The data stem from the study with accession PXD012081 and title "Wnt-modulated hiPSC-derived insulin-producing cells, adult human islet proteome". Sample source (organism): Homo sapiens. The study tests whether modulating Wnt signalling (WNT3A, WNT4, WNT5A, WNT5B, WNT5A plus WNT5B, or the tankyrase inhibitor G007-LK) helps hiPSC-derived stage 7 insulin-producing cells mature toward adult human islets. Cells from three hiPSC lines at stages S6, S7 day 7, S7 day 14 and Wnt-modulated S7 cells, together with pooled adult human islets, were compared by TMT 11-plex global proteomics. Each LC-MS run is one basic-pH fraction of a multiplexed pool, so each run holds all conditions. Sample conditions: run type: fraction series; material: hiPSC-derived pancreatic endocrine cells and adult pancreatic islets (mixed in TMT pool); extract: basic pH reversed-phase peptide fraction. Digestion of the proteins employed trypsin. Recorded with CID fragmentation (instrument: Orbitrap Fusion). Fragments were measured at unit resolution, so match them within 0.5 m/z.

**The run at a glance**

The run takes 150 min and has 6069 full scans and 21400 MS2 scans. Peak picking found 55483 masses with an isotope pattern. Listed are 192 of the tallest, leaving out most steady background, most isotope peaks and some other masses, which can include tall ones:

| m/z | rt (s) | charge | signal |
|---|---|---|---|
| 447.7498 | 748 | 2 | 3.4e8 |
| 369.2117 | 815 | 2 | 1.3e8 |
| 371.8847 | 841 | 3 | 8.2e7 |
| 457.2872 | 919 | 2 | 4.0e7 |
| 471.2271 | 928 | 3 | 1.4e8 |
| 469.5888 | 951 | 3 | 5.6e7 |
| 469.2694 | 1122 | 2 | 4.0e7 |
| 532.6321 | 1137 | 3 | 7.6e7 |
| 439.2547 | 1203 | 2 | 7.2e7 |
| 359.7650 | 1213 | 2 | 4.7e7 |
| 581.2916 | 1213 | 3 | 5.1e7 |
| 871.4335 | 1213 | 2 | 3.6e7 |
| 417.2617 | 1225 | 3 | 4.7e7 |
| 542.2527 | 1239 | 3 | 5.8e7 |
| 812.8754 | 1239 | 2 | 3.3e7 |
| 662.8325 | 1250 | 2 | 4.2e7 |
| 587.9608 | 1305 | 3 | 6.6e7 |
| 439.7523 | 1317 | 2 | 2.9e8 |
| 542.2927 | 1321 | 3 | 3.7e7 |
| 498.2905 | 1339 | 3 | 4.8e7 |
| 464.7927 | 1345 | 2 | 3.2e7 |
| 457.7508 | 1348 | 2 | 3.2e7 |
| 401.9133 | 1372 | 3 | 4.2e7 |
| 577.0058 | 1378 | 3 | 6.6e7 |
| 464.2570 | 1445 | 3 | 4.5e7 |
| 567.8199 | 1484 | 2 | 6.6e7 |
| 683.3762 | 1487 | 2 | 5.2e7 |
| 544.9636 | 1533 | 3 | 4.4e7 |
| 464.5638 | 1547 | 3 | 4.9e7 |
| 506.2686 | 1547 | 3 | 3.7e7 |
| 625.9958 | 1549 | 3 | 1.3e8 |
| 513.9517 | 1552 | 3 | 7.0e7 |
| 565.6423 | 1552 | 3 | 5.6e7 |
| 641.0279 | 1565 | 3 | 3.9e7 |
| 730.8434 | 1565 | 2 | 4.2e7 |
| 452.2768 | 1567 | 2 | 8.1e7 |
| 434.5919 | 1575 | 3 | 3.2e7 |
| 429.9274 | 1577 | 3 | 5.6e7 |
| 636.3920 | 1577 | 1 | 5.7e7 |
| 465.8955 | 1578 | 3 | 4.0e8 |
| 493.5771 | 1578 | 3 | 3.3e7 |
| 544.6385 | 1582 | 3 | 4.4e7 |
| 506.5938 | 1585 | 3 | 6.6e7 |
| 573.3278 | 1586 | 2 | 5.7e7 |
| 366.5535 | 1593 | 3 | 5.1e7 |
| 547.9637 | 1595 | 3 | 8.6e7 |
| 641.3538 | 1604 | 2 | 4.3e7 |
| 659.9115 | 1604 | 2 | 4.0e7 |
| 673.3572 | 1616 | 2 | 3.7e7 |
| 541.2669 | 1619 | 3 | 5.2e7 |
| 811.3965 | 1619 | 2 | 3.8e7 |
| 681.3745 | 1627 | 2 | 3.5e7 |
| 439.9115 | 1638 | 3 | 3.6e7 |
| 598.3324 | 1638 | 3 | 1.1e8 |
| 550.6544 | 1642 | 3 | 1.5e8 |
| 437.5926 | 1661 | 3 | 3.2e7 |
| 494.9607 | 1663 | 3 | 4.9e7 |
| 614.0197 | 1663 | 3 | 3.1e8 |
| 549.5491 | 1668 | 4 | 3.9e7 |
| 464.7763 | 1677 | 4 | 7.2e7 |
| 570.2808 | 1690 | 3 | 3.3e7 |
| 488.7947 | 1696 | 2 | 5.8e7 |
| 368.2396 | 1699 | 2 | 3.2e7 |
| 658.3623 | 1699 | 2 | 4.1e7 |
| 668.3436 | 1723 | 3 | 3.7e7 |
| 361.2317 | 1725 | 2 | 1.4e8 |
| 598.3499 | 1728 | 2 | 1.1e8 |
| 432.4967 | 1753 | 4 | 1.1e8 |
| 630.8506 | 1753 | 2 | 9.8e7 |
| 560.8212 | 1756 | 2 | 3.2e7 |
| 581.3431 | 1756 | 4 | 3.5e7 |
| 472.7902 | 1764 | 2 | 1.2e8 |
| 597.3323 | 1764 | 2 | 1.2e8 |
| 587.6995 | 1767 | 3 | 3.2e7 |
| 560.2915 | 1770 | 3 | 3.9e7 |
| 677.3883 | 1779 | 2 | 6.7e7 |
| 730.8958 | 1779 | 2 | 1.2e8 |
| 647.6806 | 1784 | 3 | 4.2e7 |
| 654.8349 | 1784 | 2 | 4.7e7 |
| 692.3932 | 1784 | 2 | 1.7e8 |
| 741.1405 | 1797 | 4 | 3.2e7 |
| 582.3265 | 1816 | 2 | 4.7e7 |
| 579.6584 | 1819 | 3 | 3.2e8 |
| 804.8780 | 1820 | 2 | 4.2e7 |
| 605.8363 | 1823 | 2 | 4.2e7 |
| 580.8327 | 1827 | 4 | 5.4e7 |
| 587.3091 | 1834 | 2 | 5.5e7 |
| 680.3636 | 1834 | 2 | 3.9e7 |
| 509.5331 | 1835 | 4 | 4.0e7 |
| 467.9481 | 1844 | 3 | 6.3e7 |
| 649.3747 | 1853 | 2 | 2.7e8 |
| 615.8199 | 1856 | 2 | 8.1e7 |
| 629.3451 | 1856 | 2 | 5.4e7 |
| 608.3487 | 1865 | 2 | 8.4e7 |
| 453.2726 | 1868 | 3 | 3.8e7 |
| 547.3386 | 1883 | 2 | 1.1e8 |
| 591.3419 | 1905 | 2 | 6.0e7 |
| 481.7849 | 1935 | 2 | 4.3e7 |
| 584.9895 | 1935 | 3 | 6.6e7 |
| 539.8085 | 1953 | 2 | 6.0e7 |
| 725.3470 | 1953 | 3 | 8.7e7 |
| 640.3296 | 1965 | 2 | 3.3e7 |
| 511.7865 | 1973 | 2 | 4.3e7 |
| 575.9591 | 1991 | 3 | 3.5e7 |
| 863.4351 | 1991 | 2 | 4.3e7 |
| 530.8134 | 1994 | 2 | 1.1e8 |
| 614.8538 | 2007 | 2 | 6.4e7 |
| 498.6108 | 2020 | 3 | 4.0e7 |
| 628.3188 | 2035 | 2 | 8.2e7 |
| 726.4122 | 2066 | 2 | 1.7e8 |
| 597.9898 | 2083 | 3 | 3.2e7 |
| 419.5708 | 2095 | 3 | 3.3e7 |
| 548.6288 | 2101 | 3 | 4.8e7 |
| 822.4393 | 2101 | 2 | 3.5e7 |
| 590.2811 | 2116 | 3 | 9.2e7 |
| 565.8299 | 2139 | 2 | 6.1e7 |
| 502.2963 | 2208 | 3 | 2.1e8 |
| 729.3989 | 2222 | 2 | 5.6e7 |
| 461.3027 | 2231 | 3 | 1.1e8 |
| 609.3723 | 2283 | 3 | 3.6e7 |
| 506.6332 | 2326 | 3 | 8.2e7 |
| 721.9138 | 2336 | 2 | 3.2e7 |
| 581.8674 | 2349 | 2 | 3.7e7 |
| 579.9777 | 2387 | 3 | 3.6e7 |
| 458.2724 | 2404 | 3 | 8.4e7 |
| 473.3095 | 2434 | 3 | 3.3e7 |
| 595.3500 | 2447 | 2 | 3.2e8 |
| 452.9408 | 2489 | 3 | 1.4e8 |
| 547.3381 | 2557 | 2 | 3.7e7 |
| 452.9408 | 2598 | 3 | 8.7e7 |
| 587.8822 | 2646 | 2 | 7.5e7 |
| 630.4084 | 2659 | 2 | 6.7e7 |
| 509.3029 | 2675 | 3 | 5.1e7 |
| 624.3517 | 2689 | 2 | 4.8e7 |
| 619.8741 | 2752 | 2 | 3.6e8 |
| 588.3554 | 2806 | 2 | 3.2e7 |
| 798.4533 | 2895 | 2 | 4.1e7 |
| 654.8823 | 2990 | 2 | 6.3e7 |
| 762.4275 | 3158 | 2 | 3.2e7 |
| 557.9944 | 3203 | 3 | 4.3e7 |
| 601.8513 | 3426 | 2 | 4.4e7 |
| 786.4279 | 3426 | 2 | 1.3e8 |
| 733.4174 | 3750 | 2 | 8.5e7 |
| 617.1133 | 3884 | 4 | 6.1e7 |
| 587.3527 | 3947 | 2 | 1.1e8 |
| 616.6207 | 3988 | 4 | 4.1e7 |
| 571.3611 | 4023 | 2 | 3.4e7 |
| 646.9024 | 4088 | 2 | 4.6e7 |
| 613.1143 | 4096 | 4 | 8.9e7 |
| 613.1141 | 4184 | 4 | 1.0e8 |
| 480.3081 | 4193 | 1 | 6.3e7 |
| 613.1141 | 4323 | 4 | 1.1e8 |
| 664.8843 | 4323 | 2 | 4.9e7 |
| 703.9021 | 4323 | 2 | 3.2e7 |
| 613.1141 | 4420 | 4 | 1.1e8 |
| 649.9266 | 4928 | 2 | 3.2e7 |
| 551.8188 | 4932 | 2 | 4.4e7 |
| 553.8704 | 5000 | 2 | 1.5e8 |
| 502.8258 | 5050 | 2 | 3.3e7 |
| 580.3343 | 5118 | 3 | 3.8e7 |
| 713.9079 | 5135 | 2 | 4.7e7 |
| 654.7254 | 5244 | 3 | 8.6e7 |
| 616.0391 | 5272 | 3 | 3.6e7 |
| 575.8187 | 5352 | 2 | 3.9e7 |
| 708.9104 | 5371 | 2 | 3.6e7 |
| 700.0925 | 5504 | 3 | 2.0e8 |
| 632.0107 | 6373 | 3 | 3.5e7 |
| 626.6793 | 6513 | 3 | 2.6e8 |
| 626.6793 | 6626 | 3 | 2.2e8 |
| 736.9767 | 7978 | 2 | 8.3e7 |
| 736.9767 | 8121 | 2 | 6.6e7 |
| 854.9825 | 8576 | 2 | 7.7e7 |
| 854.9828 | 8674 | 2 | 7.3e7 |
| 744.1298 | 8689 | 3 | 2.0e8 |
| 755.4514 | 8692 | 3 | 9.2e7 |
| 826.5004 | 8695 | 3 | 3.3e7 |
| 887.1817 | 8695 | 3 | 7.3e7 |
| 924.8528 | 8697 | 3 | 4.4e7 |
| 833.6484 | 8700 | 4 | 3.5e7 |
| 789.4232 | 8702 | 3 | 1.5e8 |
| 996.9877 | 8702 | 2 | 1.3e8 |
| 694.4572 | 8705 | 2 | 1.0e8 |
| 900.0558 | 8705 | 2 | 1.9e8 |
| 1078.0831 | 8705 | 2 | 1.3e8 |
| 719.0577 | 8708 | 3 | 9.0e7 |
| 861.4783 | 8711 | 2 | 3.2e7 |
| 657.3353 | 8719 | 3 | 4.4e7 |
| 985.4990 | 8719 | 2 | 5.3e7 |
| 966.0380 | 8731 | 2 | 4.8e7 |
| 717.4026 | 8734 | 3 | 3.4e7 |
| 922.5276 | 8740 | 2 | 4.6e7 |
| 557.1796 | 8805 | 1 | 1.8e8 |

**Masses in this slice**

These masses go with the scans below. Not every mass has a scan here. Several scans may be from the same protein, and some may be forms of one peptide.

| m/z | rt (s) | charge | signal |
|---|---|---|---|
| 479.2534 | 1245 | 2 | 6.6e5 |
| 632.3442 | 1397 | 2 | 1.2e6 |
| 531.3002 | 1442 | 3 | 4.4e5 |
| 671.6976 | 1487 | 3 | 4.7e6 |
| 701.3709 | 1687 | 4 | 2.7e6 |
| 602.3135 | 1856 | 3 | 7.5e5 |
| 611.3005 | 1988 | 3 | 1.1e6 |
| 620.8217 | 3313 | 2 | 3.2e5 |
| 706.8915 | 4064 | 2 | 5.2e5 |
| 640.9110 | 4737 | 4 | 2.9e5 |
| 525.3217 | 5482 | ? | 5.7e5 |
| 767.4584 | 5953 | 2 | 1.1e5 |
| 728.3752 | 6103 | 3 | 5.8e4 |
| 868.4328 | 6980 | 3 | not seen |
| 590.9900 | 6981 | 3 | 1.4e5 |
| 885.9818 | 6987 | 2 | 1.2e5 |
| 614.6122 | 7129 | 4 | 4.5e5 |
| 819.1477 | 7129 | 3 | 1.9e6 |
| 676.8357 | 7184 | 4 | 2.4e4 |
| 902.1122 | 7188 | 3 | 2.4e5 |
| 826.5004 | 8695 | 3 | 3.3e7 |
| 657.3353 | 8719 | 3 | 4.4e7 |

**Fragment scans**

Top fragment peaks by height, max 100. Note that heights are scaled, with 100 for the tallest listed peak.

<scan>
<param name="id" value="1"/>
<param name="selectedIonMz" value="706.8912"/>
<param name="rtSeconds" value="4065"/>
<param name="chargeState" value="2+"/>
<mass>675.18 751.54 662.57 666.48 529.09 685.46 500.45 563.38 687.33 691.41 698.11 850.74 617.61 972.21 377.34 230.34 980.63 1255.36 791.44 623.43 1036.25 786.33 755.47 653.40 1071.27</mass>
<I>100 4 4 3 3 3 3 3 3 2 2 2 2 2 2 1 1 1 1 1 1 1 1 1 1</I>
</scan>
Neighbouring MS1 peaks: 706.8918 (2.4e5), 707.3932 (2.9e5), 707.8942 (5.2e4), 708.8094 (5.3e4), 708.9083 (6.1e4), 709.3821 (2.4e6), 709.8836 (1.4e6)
Marked peaks: 377.34 is b1; 662.57 is b3; 691.41 is a4; 698.11 is prec-18(2+); 751.54 is y5; 980.63 is b6
Possible sequences:
1. (tmt)-FWVGNM(ox)GK(tmt) [90%]

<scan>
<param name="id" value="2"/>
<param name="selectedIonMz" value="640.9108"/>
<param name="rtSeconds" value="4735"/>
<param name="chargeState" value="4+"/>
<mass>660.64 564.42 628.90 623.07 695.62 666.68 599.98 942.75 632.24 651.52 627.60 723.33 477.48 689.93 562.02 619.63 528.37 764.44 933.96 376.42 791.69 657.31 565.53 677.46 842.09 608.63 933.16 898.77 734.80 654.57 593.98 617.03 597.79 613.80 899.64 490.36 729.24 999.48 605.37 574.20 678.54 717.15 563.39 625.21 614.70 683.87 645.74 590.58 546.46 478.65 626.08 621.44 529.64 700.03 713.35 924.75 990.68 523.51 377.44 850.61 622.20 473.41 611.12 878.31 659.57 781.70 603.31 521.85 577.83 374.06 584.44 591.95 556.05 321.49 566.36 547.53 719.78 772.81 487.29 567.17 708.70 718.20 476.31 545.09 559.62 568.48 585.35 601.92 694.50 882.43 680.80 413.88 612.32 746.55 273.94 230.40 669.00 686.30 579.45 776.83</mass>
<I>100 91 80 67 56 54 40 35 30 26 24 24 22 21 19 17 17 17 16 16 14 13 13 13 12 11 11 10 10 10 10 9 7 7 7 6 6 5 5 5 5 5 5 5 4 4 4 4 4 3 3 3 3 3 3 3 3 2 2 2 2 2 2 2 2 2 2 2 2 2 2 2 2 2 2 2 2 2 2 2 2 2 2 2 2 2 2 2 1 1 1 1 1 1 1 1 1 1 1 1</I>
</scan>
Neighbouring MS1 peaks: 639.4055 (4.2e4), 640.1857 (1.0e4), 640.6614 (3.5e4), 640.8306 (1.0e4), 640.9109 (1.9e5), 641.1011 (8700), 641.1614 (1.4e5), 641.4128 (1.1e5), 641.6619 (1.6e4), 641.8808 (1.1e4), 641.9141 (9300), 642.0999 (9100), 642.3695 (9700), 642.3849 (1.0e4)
Marked peaks: 376.42 is y1; 377.44 is y1+i; 477.48 is y2; 478.65 is y2+i; 528.37 is b8(3+); 546.46 is y3-18; 547.53 is y3-18+i; 562.02 is b9(3+); 564.42 is y3; 565.53 is y3+i; 599.98 is b10(3+); 627.60 is b5(2+); 628.90 is b11(3+); 654.57 is y10(2+); 659.57 is y4-18; 666.68 is b12(3+); 677.46 is y4; 678.54 is y4+i; 734.80 is b7(2+); 764.44 is y5; 791.69 is b8(2+); 842.09 is b9(2+); 942.75 is b11(2+)
Possible sequences:
1. (tmt)-K(tmt)K(tmt)PIVTINTNSISTK(tmt) [99%]

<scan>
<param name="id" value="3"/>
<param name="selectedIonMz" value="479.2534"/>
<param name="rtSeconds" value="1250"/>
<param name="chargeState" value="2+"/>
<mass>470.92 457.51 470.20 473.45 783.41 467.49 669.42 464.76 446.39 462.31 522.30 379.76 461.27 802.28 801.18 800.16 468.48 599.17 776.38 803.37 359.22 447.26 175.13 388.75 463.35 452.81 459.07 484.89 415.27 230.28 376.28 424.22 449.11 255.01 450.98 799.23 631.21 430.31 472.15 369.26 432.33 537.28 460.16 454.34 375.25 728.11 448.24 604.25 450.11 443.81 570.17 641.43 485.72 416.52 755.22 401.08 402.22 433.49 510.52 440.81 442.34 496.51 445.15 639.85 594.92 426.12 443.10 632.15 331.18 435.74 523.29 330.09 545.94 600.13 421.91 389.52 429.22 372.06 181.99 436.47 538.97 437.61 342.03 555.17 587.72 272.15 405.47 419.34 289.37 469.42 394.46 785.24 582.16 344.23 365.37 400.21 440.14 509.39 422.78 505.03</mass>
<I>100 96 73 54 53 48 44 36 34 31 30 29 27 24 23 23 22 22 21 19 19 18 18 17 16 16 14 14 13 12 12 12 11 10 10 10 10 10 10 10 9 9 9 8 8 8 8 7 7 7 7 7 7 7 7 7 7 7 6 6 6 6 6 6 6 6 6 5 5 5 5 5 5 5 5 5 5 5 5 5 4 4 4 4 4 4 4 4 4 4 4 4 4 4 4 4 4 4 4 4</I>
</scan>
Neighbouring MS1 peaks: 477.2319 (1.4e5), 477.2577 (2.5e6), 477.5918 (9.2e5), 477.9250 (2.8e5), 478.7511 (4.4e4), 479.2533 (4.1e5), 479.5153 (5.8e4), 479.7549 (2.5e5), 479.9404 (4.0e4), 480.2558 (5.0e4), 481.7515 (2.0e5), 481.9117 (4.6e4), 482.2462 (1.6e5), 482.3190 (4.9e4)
Marked peaks: 175.13 is y1; 272.15 is y2; 330.09 is a3; 359.22 is y3; 429.22 is b4; 470.20 is prec-18(2+); 599.17 is b6; 600.13 is b6+i; 783.41 is b8
Possible sequences:
1. (ac)-DSLAGLSPR [35%]
2. something else [65%]

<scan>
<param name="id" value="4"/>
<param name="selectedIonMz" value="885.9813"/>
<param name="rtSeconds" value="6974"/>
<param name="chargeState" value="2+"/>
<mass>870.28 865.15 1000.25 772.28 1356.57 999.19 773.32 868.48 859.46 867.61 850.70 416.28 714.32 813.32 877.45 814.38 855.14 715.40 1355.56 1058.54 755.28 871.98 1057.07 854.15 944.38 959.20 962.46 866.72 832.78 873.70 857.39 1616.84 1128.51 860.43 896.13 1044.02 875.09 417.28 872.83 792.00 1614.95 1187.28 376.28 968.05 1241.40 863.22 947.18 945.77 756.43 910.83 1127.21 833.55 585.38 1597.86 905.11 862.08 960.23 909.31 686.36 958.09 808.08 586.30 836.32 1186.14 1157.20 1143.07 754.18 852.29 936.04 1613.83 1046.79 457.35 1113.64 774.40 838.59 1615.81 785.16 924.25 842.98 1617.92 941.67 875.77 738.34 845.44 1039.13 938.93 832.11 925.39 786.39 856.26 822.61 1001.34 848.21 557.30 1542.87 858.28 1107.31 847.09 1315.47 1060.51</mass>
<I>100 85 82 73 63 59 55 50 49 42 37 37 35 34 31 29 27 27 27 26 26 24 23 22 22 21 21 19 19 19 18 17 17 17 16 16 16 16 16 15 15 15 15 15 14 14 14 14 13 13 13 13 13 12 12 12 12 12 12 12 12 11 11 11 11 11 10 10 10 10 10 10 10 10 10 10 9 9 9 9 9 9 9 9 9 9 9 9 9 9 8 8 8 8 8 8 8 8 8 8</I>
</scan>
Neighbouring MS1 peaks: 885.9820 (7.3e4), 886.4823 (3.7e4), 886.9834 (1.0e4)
Marked peaks: 416.28 is y3; 457.35 is b3; 557.30 is a4; 585.38 is b4; 686.36 is a5; 714.32 is b5; 755.28 is y6-17; 756.43 is y6-17+i; 772.28 is y6; 813.32 is b6; 999.19 is b8; 1355.56 is b11
Possible sequences:
1. (tmt)-GGLQEVADQLDLQR [99%]

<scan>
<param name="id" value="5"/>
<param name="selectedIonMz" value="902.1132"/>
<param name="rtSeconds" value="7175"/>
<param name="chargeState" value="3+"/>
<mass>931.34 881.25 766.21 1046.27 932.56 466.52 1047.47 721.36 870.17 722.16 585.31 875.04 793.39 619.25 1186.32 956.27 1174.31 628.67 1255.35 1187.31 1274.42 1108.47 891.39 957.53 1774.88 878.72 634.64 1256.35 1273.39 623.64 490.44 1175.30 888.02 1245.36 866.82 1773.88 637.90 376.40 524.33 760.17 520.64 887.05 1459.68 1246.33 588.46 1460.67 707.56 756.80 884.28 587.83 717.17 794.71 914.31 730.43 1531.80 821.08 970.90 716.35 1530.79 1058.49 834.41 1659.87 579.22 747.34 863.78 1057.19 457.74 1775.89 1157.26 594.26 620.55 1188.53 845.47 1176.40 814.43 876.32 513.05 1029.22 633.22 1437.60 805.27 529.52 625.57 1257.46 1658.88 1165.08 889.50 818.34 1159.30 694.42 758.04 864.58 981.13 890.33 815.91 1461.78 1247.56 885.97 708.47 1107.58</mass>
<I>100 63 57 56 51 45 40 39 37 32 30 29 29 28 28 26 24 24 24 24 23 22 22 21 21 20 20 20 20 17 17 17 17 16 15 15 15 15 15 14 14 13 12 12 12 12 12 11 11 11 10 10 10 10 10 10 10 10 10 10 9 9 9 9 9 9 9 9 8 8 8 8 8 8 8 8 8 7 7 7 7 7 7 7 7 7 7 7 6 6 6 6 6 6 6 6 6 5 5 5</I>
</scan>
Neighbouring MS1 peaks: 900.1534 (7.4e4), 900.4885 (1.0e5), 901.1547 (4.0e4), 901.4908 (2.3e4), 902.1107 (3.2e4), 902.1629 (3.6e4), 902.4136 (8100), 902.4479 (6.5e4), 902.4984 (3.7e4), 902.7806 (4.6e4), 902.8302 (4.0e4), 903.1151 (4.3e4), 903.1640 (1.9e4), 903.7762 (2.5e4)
Marked peaks: 466.52 is y6(2+); 579.22 is b3; 587.83 is y8(2+); 619.25 is y3; 623.64 is y9(2+); 694.42 is b4; 716.35 is y10(2+); 721.36 is b10-18(2+); 730.43 is b10(2+); 747.34 is y4; 756.80 is b11-18(2+); 760.17 is y11(2+); 766.21 is b11(2+); 793.39 is b5; 834.41 is y5; 875.04 is y13(2+); 914.31 is y6-17; 931.34 is y6; 956.27 is b6 or y14(2+); 1046.27 is y7; 1057.19 is b7; 1165.08 is b18(2+); 1174.31 is y8; 1175.30 is y8+i; 1186.32 is b8; 1245.36 is y9; 1246.33 is y9+i; 1273.39 is b9; 1459.68 is b10; 1460.67 is b10+i
Possible sequences:
1. (tmt)-TTFDVYTESWAQDPSQENK(tmt) [99%]

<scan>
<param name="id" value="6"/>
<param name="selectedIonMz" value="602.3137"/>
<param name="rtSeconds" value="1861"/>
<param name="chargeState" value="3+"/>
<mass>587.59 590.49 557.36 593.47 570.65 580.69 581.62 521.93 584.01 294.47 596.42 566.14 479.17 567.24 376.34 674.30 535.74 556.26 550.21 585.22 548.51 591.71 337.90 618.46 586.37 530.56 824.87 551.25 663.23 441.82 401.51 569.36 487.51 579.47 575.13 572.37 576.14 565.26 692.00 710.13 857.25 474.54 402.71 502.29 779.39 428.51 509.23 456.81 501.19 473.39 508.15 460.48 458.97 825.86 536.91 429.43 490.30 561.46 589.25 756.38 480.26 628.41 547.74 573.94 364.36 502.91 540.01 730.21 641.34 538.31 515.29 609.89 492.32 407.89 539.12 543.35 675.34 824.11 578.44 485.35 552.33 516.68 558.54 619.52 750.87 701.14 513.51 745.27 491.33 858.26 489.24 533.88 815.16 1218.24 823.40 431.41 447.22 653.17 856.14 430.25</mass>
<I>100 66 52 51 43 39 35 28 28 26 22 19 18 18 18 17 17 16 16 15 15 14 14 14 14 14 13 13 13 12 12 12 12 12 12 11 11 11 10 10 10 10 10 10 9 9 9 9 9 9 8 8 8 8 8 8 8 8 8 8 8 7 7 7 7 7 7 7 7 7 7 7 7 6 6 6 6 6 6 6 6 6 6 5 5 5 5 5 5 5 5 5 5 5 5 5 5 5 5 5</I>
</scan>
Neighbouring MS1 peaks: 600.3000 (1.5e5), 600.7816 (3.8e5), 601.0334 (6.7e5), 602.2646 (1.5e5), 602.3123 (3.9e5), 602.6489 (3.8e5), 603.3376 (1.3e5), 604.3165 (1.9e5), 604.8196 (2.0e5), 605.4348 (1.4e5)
Marked peaks: 294.47 is y3(2+); 337.90 is y4(2+); 376.34 is y1; 431.41 is b2; 458.97 is b6(2+); 473.39 is y2-17; 487.51 is b7(2+); 490.30 is y2; 521.93 is b8-18(2+); 557.36 is b9-18(2+); 569.36 is y3-18; 587.59 is y3; 596.42 is prec-18(3+); 609.89 is b10(2+); 641.34 is b4; 674.30 is y4; 675.34 is y4+i; 756.38 is b5
Possible sequences:
1. (tmt)-NSPLDC(cam)GSASPNK(tmt) [95%]

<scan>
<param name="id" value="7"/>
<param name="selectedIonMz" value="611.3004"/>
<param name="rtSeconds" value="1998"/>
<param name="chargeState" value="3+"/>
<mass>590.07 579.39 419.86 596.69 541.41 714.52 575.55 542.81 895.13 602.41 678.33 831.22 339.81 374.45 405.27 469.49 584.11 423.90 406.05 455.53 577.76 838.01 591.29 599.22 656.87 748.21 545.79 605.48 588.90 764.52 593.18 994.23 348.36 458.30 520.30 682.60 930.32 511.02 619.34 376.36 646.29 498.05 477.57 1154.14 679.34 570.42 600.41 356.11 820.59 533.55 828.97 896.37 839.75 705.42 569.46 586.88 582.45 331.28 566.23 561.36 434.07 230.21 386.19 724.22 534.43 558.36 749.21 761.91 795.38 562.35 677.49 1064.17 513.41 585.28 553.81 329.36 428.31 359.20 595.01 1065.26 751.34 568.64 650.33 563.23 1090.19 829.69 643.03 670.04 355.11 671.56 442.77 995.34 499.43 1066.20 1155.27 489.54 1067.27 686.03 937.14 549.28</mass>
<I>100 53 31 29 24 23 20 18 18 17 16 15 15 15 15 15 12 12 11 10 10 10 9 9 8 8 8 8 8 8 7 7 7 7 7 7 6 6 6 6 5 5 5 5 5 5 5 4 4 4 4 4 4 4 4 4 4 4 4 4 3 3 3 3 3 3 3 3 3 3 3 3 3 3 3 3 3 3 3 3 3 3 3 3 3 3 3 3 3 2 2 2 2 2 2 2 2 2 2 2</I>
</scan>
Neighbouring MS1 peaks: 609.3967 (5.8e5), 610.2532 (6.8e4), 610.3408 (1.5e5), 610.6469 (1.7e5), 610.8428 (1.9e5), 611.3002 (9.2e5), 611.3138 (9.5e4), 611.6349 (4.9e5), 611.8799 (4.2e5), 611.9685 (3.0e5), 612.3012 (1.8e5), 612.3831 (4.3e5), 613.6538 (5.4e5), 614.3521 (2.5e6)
Marked peaks: 331.28 is b1; 339.81 is b4(2+); 374.45 is y6(2+); 405.27 is y3; 419.86 is b5(2+); 428.31 is b2; 469.49 is b6(2+); 520.30 is y4; 541.41 is b3; 542.81 is b7(2+); 577.76 is y9(2+); 619.34 is y5; 656.87 is b9(2+); 678.33 is b4; 679.34 is b4+i; 714.52 is b10(2+); 748.21 is y6; 749.21 is y6+i; 895.13 is y7
Possible sequences:
1. (tmt)-TPLHC(cam)VM(ox)EVDTER [99%]

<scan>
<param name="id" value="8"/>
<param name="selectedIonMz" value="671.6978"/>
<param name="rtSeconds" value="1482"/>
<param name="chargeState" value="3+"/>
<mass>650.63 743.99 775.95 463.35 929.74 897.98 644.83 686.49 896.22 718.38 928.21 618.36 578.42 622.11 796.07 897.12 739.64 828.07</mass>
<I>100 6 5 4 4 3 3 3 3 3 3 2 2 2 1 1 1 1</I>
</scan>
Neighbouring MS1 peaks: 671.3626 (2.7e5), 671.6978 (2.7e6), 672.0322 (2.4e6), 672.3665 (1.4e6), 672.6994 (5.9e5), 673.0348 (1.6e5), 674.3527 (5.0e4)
Marked peaks: 463.35 is y2; 718.38 is b8(2+); 775.95 is b9(2+)
Possible sequences:
1. (tmt)-EISM(ox)QK(tmt)EDDSK(tmt) [90%]

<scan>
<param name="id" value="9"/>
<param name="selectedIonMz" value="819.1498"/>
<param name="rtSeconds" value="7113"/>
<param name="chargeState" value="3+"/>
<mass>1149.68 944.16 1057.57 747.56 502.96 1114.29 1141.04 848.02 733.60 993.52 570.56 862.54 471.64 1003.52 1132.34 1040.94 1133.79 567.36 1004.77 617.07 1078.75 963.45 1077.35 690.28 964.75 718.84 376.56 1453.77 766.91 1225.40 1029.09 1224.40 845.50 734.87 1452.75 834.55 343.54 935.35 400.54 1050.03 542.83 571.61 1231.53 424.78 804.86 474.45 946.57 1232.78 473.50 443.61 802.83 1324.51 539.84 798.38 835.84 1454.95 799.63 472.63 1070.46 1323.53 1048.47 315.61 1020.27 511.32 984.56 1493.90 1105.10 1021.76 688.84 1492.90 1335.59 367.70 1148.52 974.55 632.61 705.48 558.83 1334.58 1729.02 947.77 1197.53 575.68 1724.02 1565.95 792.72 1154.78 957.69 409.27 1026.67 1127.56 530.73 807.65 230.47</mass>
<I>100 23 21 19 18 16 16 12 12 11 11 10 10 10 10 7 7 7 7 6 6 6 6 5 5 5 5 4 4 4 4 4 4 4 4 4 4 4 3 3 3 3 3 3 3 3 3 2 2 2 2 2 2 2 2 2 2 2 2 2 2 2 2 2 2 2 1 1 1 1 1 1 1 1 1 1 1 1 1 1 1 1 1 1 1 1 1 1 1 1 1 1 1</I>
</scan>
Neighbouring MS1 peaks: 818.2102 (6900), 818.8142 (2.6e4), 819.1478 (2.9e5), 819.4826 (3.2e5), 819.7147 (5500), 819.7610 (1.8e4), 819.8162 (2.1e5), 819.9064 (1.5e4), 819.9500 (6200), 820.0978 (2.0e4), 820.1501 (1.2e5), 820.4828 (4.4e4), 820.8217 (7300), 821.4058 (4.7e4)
Marked peaks: 343.54 is b1; 400.54 is b2; 471.64 is b3; 472.63 is b3+i; 570.56 is b4; 571.61 is b4+i; 690.28 is y8(2+); 733.60 is y2 or b5; 834.55 is b6; 963.45 is b7; 993.52 is y14(2+); 1003.52 is y5; 1040.94 is b16(2+); 1057.57 is y16(2+); 1452.75 is b12
Possible sequences:
1. (tmt)-LGAVYTEGGFVEGVNK(tmt)K(tmt) [90%]

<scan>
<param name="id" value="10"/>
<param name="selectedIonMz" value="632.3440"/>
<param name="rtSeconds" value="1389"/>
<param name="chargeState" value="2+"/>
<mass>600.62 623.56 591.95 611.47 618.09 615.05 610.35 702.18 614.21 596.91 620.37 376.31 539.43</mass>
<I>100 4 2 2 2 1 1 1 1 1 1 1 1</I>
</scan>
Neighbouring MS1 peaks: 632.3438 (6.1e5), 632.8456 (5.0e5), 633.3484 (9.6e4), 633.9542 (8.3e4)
Marked peaks: no assignments
Possible sequences: unidentified

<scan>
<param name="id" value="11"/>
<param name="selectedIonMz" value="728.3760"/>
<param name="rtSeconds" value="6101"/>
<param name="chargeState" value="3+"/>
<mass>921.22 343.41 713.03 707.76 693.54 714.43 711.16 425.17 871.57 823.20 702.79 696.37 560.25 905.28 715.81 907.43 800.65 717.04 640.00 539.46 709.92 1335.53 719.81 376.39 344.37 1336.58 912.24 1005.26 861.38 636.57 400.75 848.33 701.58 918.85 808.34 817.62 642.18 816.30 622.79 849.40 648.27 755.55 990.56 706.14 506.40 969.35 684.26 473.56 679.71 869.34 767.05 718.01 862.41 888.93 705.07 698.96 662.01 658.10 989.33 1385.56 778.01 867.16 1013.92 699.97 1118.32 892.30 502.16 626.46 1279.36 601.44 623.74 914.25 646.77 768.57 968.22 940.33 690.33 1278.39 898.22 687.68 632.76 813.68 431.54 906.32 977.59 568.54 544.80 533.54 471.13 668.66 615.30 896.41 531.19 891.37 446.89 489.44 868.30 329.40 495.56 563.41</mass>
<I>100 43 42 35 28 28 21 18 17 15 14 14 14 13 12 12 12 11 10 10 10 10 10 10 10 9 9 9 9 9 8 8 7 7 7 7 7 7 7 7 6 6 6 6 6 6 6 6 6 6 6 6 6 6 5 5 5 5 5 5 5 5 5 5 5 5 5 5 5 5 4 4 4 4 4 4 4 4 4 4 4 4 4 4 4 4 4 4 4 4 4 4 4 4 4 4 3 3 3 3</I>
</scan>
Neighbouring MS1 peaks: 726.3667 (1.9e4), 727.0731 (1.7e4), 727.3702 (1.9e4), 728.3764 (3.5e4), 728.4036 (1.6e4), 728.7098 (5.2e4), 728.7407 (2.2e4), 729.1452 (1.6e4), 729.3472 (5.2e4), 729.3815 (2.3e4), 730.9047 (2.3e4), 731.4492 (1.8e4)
Marked peaks: 343.41 is y3; 376.39 is y7(2+); 425.17 is y4-17 or y8(2+); 539.46 is y5; 615.30 is b4; 640.00 is b9(2+); 696.37 is b5-18; 707.76 is b11-18(2+); 714.43 is b5; 823.20 is b13(2+); 848.33 is y8; 861.38 is b6; 862.41 is b6+i; 871.57 is b14(2+); 905.28 is y9; 906.32 is y9+i; 912.24 is b15-18(2+); 921.22 is b15(2+); 1005.26 is b17(2+); 1335.53 is b10; 1336.58 is b10+i
Possible sequences:
1. (tmt)-VSAQVFQEC(cam)GPPDPVPAR [99%]

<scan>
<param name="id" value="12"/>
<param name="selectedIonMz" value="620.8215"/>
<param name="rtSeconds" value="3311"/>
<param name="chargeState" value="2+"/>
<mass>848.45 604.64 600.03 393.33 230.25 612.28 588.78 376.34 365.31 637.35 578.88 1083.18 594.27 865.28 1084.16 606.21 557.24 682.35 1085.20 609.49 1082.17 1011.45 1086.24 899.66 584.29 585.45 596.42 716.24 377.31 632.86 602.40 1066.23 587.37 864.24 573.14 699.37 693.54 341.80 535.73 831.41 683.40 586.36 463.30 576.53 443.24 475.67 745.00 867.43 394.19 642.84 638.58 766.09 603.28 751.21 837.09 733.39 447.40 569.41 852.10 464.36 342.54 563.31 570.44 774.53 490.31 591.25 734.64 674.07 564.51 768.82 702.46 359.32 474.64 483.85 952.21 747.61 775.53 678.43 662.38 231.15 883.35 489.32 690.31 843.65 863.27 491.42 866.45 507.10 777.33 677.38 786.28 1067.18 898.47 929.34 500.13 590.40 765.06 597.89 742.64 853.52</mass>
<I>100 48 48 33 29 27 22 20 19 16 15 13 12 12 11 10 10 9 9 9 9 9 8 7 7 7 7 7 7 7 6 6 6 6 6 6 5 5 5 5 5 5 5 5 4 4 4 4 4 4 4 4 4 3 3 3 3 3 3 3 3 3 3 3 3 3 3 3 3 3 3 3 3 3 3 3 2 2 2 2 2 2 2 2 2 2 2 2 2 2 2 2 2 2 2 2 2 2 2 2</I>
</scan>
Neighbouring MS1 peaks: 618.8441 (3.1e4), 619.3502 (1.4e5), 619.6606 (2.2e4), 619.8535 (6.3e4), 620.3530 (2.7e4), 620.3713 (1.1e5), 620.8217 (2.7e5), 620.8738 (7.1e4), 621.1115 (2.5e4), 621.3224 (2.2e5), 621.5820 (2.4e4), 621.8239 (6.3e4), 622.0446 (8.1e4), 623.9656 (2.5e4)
Marked peaks: 365.31 is a1; 376.34 is y3; 377.31 is y3+i; 393.33 is b1; 394.19 is b1+i; 489.32 is y4-18; 587.37 is y5-17; 604.64 is y5; 609.49 is a3; 637.35 is b3; 733.39 is y6-18; 848.45 is y7; 865.28 is b5; 866.45 is b5+i
Possible sequences:
1. (tmt)-YPFPMSNR [99%]

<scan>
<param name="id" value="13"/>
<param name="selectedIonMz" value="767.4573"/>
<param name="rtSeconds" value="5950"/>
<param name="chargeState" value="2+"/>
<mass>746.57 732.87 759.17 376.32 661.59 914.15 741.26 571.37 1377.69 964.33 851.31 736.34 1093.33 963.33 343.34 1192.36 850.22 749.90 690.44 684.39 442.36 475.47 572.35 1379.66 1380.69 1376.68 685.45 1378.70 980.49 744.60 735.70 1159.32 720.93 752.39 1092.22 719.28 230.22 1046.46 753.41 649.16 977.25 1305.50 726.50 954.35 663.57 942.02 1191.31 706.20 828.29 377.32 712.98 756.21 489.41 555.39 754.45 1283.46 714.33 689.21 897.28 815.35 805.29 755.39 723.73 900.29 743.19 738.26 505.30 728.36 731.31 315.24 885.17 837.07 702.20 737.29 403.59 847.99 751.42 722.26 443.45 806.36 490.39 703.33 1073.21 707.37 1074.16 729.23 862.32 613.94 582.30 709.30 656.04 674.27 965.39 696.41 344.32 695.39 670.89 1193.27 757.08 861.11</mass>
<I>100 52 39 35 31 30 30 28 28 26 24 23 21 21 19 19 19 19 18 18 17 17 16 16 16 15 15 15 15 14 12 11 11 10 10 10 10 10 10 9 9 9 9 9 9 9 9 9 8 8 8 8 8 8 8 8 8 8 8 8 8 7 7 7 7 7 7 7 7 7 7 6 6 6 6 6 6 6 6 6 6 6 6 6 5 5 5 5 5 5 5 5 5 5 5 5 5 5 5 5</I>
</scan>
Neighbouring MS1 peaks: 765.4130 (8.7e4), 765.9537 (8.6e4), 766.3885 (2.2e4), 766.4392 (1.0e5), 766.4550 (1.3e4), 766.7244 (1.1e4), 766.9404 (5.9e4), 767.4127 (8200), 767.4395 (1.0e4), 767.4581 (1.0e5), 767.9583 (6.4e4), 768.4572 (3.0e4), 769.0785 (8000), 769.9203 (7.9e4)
Marked peaks: 315.24 is a1; 343.34 is b1; 376.32 is y1; 377.32 is y1+i; 442.36 is b2; 443.45 is b2+i; 489.41 is y2; 571.37 is b3; 649.16 is y3; 684.39 is b4; 706.20 is y4; 963.33 is y7
Possible sequences:
1. (tmt)-LVELSGGC(cam)IK(tmt) [99%]

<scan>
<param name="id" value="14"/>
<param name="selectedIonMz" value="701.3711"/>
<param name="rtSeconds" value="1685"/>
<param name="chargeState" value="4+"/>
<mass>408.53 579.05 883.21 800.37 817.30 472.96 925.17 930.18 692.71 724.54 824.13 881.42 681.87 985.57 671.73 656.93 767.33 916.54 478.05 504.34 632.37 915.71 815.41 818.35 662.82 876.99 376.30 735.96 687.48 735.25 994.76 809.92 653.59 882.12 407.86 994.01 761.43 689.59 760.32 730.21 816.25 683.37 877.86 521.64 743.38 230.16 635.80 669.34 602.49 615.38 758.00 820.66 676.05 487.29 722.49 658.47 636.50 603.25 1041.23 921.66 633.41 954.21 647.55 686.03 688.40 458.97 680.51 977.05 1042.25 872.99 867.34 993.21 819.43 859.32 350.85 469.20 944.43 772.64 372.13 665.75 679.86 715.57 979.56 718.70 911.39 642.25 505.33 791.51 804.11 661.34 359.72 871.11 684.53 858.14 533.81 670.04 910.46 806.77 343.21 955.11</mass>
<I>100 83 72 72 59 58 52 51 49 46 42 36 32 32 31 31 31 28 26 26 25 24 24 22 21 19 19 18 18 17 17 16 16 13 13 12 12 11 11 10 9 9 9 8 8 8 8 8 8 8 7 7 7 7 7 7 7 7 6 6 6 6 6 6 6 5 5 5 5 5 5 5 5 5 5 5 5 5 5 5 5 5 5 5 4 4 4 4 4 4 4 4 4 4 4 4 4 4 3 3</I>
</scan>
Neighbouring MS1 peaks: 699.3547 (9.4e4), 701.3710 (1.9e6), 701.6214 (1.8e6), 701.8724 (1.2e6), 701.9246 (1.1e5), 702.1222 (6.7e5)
Marked peaks: 343.21 is b1; 376.30 is y1; 408.53 is b3(2+); 472.96 is b4(2+); 478.05 is y6(2+); 504.34 is y2; 505.33 is y2+i; 521.64 is b5(2+) or y7(2+); 579.05 is b6(2+); 632.37 is y3; 633.41 is y3+i; 635.80 is b7(2+); 671.73 is b8(2+); 681.87 is b14(3+); 683.37 is b2-17; 684.53 is b2-17+i; 724.54 is b15(3+); 735.25 is b9(2+); 743.38 is y4-17; 760.32 is y4; 767.33 is y11(2+) or b16(3+); 800.37 is b10(2+) or y5-17; 809.92 is b17(3+); 815.41 is b3; 816.25 is b3+i; 817.30 is y5; 818.35 is y5+i; 824.13 is y12(2+); 881.42 is y13(2+) or b11(2+); 925.17 is b12(2+); 930.18 is y14(2+); 944.43 is b4; 994.76 is y15(2+)
Possible sequences:
1. (tmt)-IK(tmt)DEPDNAQEYSHGQQQK(tmt) [99%]

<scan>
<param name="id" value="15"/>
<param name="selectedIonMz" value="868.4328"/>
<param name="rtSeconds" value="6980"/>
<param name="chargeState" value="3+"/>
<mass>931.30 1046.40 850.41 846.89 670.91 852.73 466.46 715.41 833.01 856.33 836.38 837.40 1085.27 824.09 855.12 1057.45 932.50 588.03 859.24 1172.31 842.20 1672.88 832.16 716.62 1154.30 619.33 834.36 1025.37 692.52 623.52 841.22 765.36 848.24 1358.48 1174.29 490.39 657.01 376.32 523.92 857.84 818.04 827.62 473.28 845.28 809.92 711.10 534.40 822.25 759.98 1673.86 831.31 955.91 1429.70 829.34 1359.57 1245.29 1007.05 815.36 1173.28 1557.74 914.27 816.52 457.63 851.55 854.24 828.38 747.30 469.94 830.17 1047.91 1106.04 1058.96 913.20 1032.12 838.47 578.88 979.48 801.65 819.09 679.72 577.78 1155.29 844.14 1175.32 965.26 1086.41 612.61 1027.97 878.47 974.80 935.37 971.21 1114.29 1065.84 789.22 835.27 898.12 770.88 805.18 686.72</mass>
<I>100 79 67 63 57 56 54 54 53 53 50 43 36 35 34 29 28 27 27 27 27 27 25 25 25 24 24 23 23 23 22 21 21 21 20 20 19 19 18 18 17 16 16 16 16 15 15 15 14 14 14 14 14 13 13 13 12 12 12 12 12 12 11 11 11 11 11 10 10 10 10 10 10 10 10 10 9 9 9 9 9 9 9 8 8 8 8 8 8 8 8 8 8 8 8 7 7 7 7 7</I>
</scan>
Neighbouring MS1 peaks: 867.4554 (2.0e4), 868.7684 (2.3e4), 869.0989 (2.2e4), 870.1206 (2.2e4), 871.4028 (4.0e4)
Relative to scan 5, this peptide measures about 101.04 Da lighter. Shared peaks include that scan's y5, y6, y6(2+), y7, y8, y9, y9(2+) and y11(2+). Shifted by that mass, divided by the ion's charge: scan 5's b8 to 1085.27 (b7 here), b9 to 1172.31 (b8 here), b10 to 1358.48 (b9 here), b10(2+) to 679.72 (b9(2+) here), b11(2+) to 715.41 (b10(2+) here).
Marked peaks: 466.46 is y6(2+); 619.33 is y3; 623.52 is y9(2+); 670.91 is b9-18(2+); 679.72 is b9(2+); 715.41 is b10(2+); 747.30 is y4; 759.98 is y11(2+); 824.09 is y12(2+); 834.36 is y5; 835.27 is y5+i; 855.12 is b5; 914.27 is y6-17; 931.30 is y6; 932.50 is y6+i; 1046.40 is y7; 1057.45 is b16(2+); 1085.27 is b7; 1086.41 is b7+i; 1114.29 is b17(2+); 1154.30 is b8-18; 1155.29 is b8-18+i; 1172.31 is b8; 1173.28 is b8+i; 1174.29 is y8; 1175.32 is y8+i; 1245.29 is y9; 1358.48 is b9; 1359.57 is b9+i; 1557.74 is b11
Possible sequences:
1. (tmt)-TFDVYTESWAQDPSQENK(tmt) [90%]

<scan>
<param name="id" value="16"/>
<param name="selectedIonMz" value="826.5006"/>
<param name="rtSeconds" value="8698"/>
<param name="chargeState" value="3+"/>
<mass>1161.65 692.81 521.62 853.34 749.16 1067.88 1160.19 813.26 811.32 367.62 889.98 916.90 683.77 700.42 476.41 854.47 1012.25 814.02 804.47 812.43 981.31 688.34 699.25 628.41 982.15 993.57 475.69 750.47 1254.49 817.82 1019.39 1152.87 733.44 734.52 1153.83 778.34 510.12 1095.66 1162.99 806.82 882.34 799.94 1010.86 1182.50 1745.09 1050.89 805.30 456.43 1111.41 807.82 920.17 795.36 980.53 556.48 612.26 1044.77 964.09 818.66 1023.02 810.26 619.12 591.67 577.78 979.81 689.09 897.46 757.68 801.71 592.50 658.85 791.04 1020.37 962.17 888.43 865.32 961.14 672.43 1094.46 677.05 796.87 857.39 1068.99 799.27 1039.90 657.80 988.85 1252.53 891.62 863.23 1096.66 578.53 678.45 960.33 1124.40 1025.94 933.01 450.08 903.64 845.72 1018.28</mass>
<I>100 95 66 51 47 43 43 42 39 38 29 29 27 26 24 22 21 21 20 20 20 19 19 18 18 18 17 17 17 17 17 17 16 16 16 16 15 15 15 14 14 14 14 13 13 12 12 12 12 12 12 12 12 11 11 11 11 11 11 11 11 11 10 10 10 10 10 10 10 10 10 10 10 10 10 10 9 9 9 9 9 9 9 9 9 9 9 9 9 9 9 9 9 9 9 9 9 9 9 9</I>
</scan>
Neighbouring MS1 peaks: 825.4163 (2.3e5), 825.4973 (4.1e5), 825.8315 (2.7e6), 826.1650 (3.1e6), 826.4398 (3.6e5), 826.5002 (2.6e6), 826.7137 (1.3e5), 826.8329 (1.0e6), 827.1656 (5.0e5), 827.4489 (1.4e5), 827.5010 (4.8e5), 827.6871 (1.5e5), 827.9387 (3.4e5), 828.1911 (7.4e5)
Marked peaks: 521.62 is b5(2+); 577.78 is b6(2+); 628.41 is y5 or b7(2+); 672.43 is a2; 692.81 is b8(2+); 700.42 is b2; 749.16 is b9(2+); 813.26 is b10(2+); 853.34 is y7; 854.47 is y7+i; 1067.88 is y16(2+); 1094.46 is y9; 1095.66 is b15(2+)
Possible sequences:
1. (tmt)-LK(tmt)PEDITQIQPQQLVLR [75%]
2. something else [25%]

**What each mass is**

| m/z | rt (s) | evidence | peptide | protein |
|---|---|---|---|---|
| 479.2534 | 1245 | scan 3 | (ac)-DSLAGLSPR (only a guess) | AHCTF1, if the peptide is right |
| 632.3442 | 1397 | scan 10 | no label | - |
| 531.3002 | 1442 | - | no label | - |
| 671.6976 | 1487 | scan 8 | (tmt)-EISM(ox)QK(tmt)EDDSK(tmt) | DSP |
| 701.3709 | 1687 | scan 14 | (tmt)-IK(tmt)DEPDNAQEYSHGQQQK(tmt) | ZMYM4 |
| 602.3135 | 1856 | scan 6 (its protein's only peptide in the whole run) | (tmt)-NSPLDC(cam)GSASPNK(tmt) | ANKRD17 (rests on one peptide) |
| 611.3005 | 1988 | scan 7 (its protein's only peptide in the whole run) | (tmt)-TPLHC(cam)VM(ox)EVDTER | ABCF2 (rests on one peptide) |
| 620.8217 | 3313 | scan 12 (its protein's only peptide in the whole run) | (tmt)-YPFPMSNR | PCTP (rests on one peptide) |
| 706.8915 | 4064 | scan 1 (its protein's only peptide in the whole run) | (tmt)-FWVGNM(ox)GK(tmt) | ACOX3 (rests on one peptide) |
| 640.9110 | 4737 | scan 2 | (tmt)-K(tmt)K(tmt)PIVTINTNSISTK(tmt) | ZMYM4 |
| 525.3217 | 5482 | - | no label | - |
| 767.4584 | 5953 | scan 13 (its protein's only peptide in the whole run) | (tmt)-LVELSGGC(cam)IK(tmt) | ABCC5 (rests on one peptide) |
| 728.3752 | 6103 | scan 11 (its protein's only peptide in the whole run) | (tmt)-VSAQVFQEC(cam)GPPDPVPAR | GPC2 (rests on one peptide) |
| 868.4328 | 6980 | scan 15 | (tmt)-TFDVYTESWAQDPSQENK(tmt) | CEL |
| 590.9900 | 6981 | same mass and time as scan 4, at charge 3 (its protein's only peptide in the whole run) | (tmt)-GGLQEVADQLDLQR | CNOT8 (rests on one peptide) |
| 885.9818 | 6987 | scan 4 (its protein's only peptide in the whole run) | (tmt)-GGLQEVADQLDLQR | CNOT8 (rests on one peptide) |
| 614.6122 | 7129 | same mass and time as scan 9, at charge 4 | (tmt)-LGAVYTEGGFVEGVNK(tmt)K(tmt) | CEL |
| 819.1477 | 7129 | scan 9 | (tmt)-LGAVYTEGGFVEGVNK(tmt)K(tmt) | CEL |
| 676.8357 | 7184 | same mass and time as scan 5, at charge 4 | (tmt)-TTFDVYTESWAQDPSQENK(tmt) | CEL |
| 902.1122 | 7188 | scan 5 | (tmt)-TTFDVYTESWAQDPSQENK(tmt) | CEL |
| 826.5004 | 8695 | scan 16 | (tmt)-LK(tmt)PEDITQIQPQQLVLR (uncertain) | ITGB1, if the peptide is right |
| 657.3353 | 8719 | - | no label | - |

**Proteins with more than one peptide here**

- Scans 2 and 14: 2 peptides of Zinc finger MYM-type protein 4 (ZMYM4, Q5VZL5). These scans cover residues 272-289 and 429-443 of its 1548 residues.
- Scans 5, 9 and 15: 3 peptides of Bile salt-activated lipase (CEL, P19835). These scans cover residues 23-39 and 382-400 of its 753 residues.